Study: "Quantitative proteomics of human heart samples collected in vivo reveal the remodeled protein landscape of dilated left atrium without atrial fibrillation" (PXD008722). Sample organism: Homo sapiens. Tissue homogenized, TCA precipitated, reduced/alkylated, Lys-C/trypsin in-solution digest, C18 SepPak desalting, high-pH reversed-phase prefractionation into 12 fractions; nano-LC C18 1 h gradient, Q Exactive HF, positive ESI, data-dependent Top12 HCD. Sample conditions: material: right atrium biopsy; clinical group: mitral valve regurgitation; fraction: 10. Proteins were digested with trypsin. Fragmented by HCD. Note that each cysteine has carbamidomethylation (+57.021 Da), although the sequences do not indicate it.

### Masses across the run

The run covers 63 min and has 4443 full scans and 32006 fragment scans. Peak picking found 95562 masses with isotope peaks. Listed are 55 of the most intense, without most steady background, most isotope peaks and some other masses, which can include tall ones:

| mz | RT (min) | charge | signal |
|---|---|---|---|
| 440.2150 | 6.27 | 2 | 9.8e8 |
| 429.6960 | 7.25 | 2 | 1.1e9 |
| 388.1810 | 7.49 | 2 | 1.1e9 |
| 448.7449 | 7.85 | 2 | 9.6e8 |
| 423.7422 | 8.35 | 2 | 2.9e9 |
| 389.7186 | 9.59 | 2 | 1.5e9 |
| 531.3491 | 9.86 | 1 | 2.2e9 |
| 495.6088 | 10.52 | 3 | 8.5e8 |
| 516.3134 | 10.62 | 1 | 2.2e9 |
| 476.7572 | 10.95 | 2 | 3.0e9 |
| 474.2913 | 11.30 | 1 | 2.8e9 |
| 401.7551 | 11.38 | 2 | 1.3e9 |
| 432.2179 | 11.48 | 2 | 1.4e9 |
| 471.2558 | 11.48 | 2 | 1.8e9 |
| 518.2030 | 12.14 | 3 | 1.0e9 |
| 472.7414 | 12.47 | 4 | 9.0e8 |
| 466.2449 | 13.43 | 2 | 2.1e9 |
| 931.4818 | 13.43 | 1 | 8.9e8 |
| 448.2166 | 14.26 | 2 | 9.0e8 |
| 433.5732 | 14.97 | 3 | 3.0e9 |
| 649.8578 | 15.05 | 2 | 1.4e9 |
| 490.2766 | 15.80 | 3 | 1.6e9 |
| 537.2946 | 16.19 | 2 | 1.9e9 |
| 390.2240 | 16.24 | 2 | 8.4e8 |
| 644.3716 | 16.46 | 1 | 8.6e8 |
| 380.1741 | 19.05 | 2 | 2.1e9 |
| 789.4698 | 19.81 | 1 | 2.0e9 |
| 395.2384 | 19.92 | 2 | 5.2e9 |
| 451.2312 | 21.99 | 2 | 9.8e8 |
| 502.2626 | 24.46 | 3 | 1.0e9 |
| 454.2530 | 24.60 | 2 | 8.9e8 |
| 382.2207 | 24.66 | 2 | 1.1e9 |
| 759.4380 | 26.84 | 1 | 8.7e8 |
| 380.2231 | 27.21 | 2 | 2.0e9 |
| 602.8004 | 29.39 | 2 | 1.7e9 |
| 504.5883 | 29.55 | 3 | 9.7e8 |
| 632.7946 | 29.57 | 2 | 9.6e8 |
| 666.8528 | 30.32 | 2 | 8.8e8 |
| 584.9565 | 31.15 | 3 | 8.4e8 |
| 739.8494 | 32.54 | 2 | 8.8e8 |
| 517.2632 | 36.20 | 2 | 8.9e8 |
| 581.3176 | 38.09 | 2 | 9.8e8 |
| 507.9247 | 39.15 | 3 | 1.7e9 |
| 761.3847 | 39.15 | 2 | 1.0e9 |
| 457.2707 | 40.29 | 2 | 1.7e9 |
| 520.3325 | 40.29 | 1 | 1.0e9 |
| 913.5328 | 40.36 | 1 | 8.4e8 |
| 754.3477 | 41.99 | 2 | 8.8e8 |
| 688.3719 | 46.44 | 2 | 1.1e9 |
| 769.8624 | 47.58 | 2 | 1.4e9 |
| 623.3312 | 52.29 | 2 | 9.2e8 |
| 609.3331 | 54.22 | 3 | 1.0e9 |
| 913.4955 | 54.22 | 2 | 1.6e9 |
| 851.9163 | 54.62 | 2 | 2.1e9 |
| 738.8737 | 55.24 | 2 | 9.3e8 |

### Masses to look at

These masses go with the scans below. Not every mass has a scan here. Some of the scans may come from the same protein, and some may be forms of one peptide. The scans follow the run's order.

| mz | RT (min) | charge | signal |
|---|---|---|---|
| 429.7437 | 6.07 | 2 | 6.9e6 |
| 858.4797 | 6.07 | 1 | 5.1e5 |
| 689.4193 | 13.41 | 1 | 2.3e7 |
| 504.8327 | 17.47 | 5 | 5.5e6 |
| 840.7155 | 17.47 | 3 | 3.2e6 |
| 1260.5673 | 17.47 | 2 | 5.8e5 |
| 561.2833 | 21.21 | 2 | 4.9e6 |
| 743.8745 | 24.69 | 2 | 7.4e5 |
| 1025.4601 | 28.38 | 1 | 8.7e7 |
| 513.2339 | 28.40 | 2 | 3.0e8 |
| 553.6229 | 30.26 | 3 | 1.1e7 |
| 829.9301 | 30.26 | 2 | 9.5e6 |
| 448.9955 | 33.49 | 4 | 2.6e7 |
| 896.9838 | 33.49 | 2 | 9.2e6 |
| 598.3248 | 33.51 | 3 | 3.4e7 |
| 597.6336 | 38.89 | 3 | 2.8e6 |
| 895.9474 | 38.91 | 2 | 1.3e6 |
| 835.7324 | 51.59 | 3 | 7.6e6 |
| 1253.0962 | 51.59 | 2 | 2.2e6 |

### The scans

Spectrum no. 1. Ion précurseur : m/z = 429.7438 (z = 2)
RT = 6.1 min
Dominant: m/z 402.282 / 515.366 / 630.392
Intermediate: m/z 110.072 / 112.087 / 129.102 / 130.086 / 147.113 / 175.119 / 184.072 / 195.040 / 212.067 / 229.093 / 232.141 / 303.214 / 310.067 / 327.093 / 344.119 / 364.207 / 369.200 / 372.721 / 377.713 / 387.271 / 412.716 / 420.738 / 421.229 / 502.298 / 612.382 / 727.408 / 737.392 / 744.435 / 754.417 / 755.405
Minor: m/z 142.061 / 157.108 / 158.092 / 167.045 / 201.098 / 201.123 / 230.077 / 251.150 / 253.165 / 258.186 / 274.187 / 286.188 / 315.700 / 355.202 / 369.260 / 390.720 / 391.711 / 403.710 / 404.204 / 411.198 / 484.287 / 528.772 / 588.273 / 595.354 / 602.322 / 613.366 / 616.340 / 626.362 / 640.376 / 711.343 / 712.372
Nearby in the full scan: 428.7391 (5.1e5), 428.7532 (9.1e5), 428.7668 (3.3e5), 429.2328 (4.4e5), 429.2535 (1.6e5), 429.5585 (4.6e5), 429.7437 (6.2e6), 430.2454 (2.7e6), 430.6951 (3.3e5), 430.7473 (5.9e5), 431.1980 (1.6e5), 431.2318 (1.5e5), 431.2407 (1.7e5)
Best hit: NNDLVRK
Match confidence: 99%
Could also be: none
Ions assigned:
112.09,imm. R-NH3
129.10,y1-H2O
130.09,y1-NH3
147.11,y1
201.10,a2
212.07,b2-NH3
229.09,b2
230.08,int. ND
258.19,y4++
286.19,y2-NH3
303.21,y2
315.70,y5++
327.09,b3-NH3
344.12,b3
364.21,y6-NH3++
369.26,int. LVR
372.72,y6++
402.28,y3
420.74,p-H2O++
421.23,p-NH3++
484.29,int. DLVR
515.37,y4
612.38,y5-H2O
613.37,y5-NH3
630.39,y5
712.37,b6
727.41,y6-NH3
744.44,y6

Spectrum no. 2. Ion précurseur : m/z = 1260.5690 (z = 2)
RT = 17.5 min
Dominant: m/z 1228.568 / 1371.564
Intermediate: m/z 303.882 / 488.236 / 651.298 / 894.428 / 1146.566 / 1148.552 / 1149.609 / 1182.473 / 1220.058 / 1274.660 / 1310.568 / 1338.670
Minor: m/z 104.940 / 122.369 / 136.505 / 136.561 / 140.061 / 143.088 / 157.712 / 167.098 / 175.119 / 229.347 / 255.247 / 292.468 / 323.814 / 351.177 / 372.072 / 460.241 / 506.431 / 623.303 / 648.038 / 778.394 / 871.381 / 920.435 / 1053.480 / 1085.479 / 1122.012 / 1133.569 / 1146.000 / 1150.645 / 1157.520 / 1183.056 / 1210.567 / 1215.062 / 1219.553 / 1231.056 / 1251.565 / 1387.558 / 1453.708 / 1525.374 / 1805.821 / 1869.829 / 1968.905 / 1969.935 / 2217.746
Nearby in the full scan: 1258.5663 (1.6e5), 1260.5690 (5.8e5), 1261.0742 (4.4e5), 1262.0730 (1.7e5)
Best hit: AAAHHYGAQCDKPNKEFM[+15.9949]LCR
Match confidence: 90%
Could also be: none
Ions assigned:
175.12,y1
351.18,b4
460.24,a5
488.24,b5
623.30,a6
651.30,b6
871.38,y6
1053.48,y17-CH4SO++
1085.48,y17++
1146.57,y9-CH4SO
1182.47,b11
1210.57,y9
1228.57,p-CH4SO++
1251.57,p-H2O++
1274.66,y10-CH4SO
1310.57,b12
1338.67,y10
1453.71,y11
1869.83,y15
1968.91,y16-CH4SO

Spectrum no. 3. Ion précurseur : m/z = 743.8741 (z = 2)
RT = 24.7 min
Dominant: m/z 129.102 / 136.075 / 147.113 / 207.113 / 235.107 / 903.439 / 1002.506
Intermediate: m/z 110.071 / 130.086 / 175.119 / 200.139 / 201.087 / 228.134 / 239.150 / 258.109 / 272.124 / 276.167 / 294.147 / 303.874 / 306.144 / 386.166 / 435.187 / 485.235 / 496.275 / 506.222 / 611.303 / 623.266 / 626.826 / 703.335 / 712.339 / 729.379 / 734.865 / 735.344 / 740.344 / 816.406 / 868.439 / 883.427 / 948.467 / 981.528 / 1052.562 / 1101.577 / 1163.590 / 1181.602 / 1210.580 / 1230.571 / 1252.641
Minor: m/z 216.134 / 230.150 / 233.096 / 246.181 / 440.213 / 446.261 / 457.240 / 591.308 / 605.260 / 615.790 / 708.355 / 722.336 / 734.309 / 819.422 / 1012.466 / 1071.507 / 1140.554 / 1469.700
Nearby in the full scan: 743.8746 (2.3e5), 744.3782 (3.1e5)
Best hit: AYAEALKEN[+0.9840]SYVK
Match confidence: 99%
Could also be: none
Ions assigned:
129.10,y1-H2O
130.09,y1-NH3
136.08,imm. Y
147.11,y1
201.09,int. AE
207.11,a2
235.11,b2
246.18,y2
272.12,int. AEA
306.14,b3
435.19,b4
496.28,y4
506.22,b5
591.31,y10++
611.30,y5
626.83,y11++
708.36,y12++
722.34,y6-H2O
734.87,p-H2O++
740.34,y6
868.44,y7
981.53,y8
1052.56,y9
1163.59,y10-H2O
1181.60,y10
1252.64,y11

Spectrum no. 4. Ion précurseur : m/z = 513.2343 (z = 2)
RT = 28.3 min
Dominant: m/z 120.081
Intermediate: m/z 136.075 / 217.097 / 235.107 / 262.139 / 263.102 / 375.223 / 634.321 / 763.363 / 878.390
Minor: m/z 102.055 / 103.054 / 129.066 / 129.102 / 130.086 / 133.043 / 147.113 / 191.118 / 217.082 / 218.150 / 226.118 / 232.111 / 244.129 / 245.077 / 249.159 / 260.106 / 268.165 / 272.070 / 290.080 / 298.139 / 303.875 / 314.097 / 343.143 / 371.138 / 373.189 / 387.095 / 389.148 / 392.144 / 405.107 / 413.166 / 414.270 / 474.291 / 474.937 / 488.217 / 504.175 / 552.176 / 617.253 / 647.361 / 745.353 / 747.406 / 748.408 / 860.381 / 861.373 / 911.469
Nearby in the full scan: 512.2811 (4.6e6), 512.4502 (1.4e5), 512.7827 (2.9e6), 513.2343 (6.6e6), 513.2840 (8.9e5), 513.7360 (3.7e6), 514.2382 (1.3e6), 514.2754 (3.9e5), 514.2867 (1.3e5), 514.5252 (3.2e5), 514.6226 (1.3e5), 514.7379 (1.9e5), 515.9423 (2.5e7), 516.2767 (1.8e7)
Best hit: FDECVLDK
Match confidence: 99%
Could also be: none
Ions assigned:
102.06,imm. E
120.08,imm. F
129.10,y1-H2O
130.09,y1-NH3
133.04,imm. C(cam)
147.11,y1
217.08,int. DE-CO
232.11,int. CV-CO
235.11,a2
244.13,y2-H2O
245.08,int. DE
260.11,int. CV
262.14,y2
263.10,b2
272.07,int. EC-H2O
290.08,int. EC
371.14,int. ECV-H2O
373.19,int. CVL
375.22,y3
387.10,int. DEC-H2O
389.15,int. ECV
392.14,b3
405.11,int. DEC
474.29,y4
488.22,int. CVLD
504.18,int. DECV
552.18,b4
634.32,y5
745.35,y6-H2O
763.36,y6
860.38,y7-H2O
878.39,y7

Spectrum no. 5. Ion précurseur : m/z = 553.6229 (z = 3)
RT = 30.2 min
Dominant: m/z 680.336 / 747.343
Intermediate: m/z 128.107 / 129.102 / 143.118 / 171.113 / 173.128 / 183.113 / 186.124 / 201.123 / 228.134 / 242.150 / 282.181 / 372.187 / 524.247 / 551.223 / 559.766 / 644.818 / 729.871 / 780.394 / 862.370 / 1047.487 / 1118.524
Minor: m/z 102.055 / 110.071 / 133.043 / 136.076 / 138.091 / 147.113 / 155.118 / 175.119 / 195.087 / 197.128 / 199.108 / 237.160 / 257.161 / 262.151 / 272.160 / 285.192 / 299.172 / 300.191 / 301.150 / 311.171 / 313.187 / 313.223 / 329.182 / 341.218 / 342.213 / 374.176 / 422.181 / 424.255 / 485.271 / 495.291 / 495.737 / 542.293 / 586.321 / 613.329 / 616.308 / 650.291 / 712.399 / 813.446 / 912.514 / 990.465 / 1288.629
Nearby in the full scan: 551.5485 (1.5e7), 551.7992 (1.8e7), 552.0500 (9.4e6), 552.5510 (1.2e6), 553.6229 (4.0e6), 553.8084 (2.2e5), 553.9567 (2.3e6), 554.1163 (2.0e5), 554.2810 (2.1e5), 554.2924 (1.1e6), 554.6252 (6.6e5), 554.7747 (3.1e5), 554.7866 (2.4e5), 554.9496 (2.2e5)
Best hit: VTVAGLAGKDPVQ[+0.9840]CSR
Match confidence: 99%
Could also be: none
Ions assigned:
133.04,imm. C(cam)
143.12,int. VA-CO
171.11,int. VA
173.13,a2
175.12,y1
183.11,b2-H2O
186.12,int. GK
197.13,int. PV
201.12,b2
228.13,int. VAG
242.15,int. AGL
257.16,int. AGK
262.15,y2
272.16,int. TVA
282.18,b3-H2O
299.17,int. GLAG
300.19,b3
301.15,int. GKD
313.19,int. AGLA
329.18,int. TVAG
341.22,int. VAGL
372.19,int. AGKD
374.18,y6++
422.18,y3
495.74,y8++
524.25,y9++
551.22,y4
559.77,y10++
616.31,y11++
644.82,y12++
650.29,y5
680.34,y13++
729.87,y14++
747.34,y6
780.39,y15++
862.37,y7
912.51,b10
990.47,y8
1047.49,y9
1118.52,y10
1288.63,y12

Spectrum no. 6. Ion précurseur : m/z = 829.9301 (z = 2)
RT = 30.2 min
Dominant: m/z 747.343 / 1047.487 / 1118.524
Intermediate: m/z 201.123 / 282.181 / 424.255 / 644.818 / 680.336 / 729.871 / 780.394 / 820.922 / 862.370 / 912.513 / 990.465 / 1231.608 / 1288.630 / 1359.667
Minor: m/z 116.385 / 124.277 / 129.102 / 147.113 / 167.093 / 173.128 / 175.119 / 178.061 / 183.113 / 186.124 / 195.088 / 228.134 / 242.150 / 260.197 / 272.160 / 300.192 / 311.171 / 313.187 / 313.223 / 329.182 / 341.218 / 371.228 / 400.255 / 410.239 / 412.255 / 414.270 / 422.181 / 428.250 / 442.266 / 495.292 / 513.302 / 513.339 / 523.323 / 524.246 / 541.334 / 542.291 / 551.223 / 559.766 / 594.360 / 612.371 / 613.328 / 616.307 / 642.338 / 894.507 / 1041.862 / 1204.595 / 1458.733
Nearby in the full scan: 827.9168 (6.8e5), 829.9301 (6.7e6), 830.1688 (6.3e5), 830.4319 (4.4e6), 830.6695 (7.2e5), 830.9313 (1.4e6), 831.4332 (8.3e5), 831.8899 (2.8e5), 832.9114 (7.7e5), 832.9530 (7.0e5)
Same neutral mass as scan 5, at another charge and at about the same time. The peaks in common include that scan's y10, y10++, y11++, y12, y12++, y13++, y14++ and y15++.
Best hit: VTVAGLAGKDPVQ[+0.9840]CSR
Match confidence: 99%
Could also be: none
Ions assigned:
173.13,a2
175.12,y1
183.11,b2-H2O
186.12,int. GK
201.12,b2
228.13,int. VAG
242.15,int. AGL
272.16,int. TVA
282.18,b3-H2O
300.19,b3
313.19,int. AGLA
329.18,int. TVAG
341.22,int. VAGL
371.23,b4
400.26,a5
410.24,b5-H2O
422.18,y3
428.25,b5
513.34,a6
523.32,b6-H2O
524.25,y9++
541.33,b6
551.22,y4
559.77,y10++
594.36,b7-H2O
612.37,b7
616.31,y11++
644.82,y12++
680.34,y13++
729.87,y14++
747.34,y6
780.39,y15++
820.92,p-H2O++
862.37,y7
894.51,b10-H2O
912.51,b10
990.47,y8
1047.49,y9
1118.52,y10
1231.61,y11
1288.63,y12
1359.67,y13
1458.73,y14

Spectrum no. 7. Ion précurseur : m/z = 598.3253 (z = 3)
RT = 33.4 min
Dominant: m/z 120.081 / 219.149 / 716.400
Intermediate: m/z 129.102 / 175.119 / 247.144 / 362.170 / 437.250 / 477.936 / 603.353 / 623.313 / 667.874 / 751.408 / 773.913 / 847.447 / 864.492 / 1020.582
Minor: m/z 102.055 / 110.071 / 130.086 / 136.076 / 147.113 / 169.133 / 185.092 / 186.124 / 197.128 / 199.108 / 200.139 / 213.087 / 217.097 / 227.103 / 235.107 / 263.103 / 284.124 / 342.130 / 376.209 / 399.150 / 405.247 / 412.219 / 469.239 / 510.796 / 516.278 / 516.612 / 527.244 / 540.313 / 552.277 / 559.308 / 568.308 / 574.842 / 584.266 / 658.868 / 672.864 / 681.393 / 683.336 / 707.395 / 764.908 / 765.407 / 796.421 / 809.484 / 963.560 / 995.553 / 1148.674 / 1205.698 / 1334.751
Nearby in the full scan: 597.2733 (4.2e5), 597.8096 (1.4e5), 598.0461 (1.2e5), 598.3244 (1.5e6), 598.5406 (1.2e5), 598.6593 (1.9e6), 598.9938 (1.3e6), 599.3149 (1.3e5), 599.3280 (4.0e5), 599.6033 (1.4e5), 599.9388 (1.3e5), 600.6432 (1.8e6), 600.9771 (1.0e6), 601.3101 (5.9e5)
Best hit: VFDPEGKGVLKADYVR
Match confidence: 99%
Could also be: none
Ions assigned:
102.06,imm. E
120.08,imm. F
136.08,imm. Y
175.12,y1
185.09,int. DP-CO
186.12,int. GK
199.11,int. PE-CO
200.14,int. KA
213.09,int. DP
219.15,a2
227.10,int. PE
235.11,int. FD-CO
247.14,b2
263.10,int. FD
284.12,int. PEG
342.13,int. DPE
362.17,b3
376.21,y6++
399.15,int. DPEG
412.22,int. PEGK
437.25,y3
469.24,int. PEGKG
477.94,y13+++
510.80,y9++
516.28,y14+++
516.61,y14+++ isotope
552.28,y4
568.31,int. PEGKGV
574.84,y10++
603.35,y11++
623.31,y5
658.87,y12-H2O++
667.87,y12++
707.40,y13-H2O++
716.40,y13++
751.41,y6
764.91,y14-H2O++
765.41,y14-NH3++
773.91,y14++
847.45,y15++
864.49,y7
963.56,y8
1020.58,y9
1148.67,y10
1205.70,y11
1334.75,y12

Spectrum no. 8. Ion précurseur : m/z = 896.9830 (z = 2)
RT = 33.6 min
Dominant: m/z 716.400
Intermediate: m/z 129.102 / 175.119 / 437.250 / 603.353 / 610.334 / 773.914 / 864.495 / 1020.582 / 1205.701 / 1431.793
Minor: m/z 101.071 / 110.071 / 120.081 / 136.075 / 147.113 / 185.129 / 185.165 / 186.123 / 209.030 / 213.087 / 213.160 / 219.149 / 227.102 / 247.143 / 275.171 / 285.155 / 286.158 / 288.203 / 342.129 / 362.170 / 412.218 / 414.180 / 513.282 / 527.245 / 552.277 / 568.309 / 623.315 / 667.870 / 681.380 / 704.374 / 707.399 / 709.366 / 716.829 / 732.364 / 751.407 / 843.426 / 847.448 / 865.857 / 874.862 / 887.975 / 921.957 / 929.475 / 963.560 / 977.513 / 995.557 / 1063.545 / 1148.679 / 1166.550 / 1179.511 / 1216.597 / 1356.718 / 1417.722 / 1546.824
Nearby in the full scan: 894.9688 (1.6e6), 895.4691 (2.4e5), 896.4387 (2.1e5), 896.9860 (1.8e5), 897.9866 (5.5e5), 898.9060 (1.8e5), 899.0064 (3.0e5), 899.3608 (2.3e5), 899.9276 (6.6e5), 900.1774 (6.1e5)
The same neutral mass as scan 7, in a different charge state and at about the same time. Recurring here: that scan's y9, y10, y11, y11++, y12++, y13++, y14++ and y15++.
Best hit: VFDPEGKGVLKADYVR
Match confidence: 99%
Could also be: none
Ions assigned:
120.08,imm. F
136.08,imm. Y
175.12,y1
185.17,int. VL-CO
186.12,int. GK
213.09,int. DP
213.16,int. VL
219.15,a2
227.10,int. PE
247.14,b2
342.13,int. DPE
362.17,b3
412.22,int. PEGK
437.25,y3
552.28,y4
568.31,int. PEGKGV
603.35,y11++
623.32,y5
667.87,y12++
707.40,y13-H2O++
716.40,y13++
751.41,y6
773.91,y14++
847.45,y15++
864.50,y7
887.98,p-H2O++
929.48,b9
963.56,y8
1020.58,y9
1148.68,y10
1205.70,y11
1356.72,b13
1431.79,y13
1546.82,y14

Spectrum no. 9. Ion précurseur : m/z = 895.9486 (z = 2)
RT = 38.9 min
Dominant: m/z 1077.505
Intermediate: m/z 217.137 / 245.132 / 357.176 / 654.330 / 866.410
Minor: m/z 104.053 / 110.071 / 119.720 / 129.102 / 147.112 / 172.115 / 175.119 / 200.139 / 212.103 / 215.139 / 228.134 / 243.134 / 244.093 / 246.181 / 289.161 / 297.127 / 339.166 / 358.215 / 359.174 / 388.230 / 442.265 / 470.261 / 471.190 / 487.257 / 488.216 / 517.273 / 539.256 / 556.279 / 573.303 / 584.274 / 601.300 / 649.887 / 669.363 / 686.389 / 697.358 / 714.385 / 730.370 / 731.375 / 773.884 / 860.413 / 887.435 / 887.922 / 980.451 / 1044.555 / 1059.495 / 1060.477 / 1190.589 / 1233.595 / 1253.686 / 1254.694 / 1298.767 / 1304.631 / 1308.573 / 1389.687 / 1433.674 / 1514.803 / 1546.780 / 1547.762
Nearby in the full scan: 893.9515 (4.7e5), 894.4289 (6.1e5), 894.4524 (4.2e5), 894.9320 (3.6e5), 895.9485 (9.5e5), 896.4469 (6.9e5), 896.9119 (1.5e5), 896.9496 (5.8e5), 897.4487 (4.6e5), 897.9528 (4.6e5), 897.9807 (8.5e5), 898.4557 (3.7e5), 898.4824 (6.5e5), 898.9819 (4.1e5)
Best hit: MILENIPNPDHEVNR
Match confidence: 99%
Could also be: none
Ions assigned:
104.05,imm. M
110.07,imm. H
175.12,y1
200.14,int. NI-CO
212.10,int. PN
215.14,int. LE-CO
217.14,a2
228.13,int. NI
243.13,int. LE
244.09,int. EN
245.13,b2
289.16,y2
339.17,int. LEN-H2O
357.18,int. LEN
358.22,b3
388.23,y3
470.26,int. ILEN
487.26,b4
517.27,y4
539.26,y9++
573.30,a5
584.27,b5-NH3
601.30,b5
654.33,y5
686.39,a6
697.36,b6-NH3
714.39,b6
773.88,y13++
866.41,y7
887.44,p-NH3++
980.45,y8
1059.50,y9-H2O
1060.48,y9-NH3
1077.51,y9
1190.59,y10
1304.63,y11
1433.67,y12

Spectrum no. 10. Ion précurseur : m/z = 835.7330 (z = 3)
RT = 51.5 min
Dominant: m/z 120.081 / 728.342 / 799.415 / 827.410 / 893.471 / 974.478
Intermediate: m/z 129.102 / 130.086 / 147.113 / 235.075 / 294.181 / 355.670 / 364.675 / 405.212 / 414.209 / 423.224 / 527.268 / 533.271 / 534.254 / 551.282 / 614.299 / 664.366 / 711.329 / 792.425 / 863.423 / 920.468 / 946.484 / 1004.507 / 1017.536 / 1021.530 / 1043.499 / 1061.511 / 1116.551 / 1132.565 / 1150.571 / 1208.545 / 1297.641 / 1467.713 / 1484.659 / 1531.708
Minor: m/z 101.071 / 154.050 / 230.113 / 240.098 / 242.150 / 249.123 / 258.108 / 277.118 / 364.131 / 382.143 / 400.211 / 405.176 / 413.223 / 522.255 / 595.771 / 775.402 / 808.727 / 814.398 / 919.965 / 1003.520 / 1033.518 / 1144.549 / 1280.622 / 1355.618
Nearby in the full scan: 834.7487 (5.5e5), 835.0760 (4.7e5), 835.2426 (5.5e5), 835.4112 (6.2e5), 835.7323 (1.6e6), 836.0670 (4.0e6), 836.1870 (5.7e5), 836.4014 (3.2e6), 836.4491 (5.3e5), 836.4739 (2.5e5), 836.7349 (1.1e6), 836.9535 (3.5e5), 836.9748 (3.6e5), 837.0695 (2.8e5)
Best hit: RAGGANSNVFSM[+15.9949]FEQTQIQEFK
Match confidence: 99%
Could also be: none
Ions assigned:
101.07,imm. Q
120.08,imm. F
129.10,y1-H2O
130.09,y1-NH3
147.11,y1
230.11,int. QT
235.08,int. SM[+15.9949]
240.10,int. EQ-H2O
242.15,int. QI
249.12,int. FE-CO
258.11,int. EQ
277.12,int. FE
294.18,y2
355.67,b8-H2O++
364.13,int. FSM[+15.9949]-H2O
364.68,b8++
382.14,int. FSM[+15.9949]
405.18,int. FEQ
405.21,y3-H2O
413.22,b5
414.21,b9++
423.22,y3
522.26,b11-H2O++
527.27,b6
533.27,y4-H2O
534.25,y4-NH3
551.28,y4
595.77,b12-H2O++
614.30,b7
664.37,y5
728.34,b8
775.40,y6-NH3
792.43,y6
799.42,a9
814.40,p-CH4SO+++
827.41,b9
893.47,y7
946.48,a10
974.48,b10
1003.52,y8-H2O
1004.51,y8-NH3
1021.53,y8
1033.52,a11
1043.50,b11-H2O
1061.51,b11
1132.57,y9-H2O
1144.55,b12-CH4SO
1150.57,y9
1208.55,b12
1280.62,y10-NH3
1297.64,y10
1355.62,b13
1467.71,y12-CH4SO
1484.66,b14
1531.71,y12

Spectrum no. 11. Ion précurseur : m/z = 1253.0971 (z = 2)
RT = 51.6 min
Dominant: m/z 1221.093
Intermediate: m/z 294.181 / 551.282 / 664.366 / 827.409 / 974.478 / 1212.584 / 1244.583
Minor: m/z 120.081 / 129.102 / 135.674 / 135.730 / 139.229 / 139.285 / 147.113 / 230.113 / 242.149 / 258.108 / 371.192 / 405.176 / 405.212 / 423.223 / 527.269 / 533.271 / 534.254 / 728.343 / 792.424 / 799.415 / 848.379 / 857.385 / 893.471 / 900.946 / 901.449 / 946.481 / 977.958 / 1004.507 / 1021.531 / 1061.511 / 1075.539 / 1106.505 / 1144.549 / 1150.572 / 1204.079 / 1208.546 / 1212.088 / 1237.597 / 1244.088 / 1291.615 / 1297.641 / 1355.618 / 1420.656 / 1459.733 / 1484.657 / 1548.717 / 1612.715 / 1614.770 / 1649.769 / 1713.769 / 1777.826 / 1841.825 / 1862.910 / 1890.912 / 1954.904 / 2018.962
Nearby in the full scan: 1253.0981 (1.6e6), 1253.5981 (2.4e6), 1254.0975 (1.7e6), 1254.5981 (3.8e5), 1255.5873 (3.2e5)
Same neutral mass as scan 10, in a different charge state and at about the same time. The peaks in common include that scan's y3, y4, y5, y6, y7, y8, y9 and y10.
Best hit: RAGGANSNVFSM[+15.9949]FEQTQIQEFK
Match confidence: 99%
Could also be: none
Ions assigned:
120.08,imm. F
129.10,y1-H2O
147.11,y1
230.11,int. QT
242.15,int. QI
258.11,int. EQ
294.18,y2
371.19,int. IQE
405.18,int. FEQ
405.21,y3-H2O
423.22,y3
527.27,b6
533.27,y4-H2O
534.25,y4-NH3
551.28,y4
664.37,y5
728.34,b8
792.42,y6
799.42,a9
827.41,b9
848.38,b16-H2O++
857.39,b16++
893.47,y7
946.48,a10
974.48,b10
977.96,b18++
1004.51,y8-NH3
1021.53,y8
1061.51,b11
1106.51,b20++
1144.55,b12-CH4SO
1150.57,y9
1208.55,b12
1221.09,p-CH4SO++
1244.09,p-H2O++
1244.58,p-NH3++
1291.62,b13-CH4SO
1297.64,y10
1355.62,b13
1420.66,b14-CH4SO
1484.66,b14
1548.72,b15-CH4SO
1612.72,b15
1614.77,y13-CH4SO
1649.77,b16-CH4SO
1713.77,b16
1777.83,b17-CH4SO
1841.83,b17
1890.91,b18-CH4SO
1954.90,b18
2018.96,b19-CH4SO

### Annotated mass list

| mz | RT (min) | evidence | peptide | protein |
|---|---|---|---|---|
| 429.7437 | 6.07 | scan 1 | NNDLVRK | TMOD1 (or a close relative) |
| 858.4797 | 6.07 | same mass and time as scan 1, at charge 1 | NNDLVRK | TMOD1 (or a close relative) |
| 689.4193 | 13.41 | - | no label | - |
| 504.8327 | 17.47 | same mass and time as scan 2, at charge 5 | AAAHHYGAQCDKPNKEFM[+15.9949]LCR | NDUFA8 |
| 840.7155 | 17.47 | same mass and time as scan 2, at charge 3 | AAAHHYGAQCDKPNKEFM[+15.9949]LCR | NDUFA8 |
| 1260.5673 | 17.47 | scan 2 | AAAHHYGAQCDKPNKEFM[+15.9949]LCR | NDUFA8 |
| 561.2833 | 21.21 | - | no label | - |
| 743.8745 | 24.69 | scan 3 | AYAEALKEN[+0.9840]SYVK | TMOD1 |
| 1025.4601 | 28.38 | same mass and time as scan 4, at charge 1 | FDECVLDK | NDUFA8 |
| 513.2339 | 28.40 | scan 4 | FDECVLDK | NDUFA8 |
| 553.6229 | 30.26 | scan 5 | VTVAGLAGKDPVQ[+0.9840]CSR | PARK7 |
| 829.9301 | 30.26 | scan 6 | VTVAGLAGKDPVQ[+0.9840]CSR | PARK7 |
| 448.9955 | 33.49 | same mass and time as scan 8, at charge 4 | VFDPEGKGVLKADYVR | MYL2 |
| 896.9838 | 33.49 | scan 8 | VFDPEGKGVLKADYVR | MYL2 |
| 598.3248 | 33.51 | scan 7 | VFDPEGKGVLKADYVR | MYL2 |
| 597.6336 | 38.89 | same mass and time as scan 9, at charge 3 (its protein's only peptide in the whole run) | MILENIPNPDHEVNR | NAA35 (rests on one peptide) |
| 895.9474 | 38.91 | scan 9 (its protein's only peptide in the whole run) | MILENIPNPDHEVNR | NAA35 (rests on one peptide) |
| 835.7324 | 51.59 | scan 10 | RAGGANSNVFSM[+15.9949]FEQTQIQEFK | MYL2 |
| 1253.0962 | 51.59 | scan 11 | RAGGANSNVFSM[+15.9949]FEQTQIQEFK | MYL2 |

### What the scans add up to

- Scans 1 and 3: 2 peptides of Tropomodulin-1 (TMOD1, P28289). These scans cover residues 215-227 and 335-341 of its 359 residues. 1 of the peptides could also come from a close relative.
- Scans 2 and 4: 2 peptides of NADH dehydrogenase [ubiquinone] 1 alpha subcomplex subunit 8 (NDUFA8, P51970). These scans cover residues 27-47 and 107-114 of its 172 residues.
- Scans 7, 8, 10 and 11: 2 peptides of Myosin regulatory light chain 2, ventricular/cardiac muscle isoform (MYL2, P10916). These scans cover residues 9-30 and 105-120 of its 166 residues.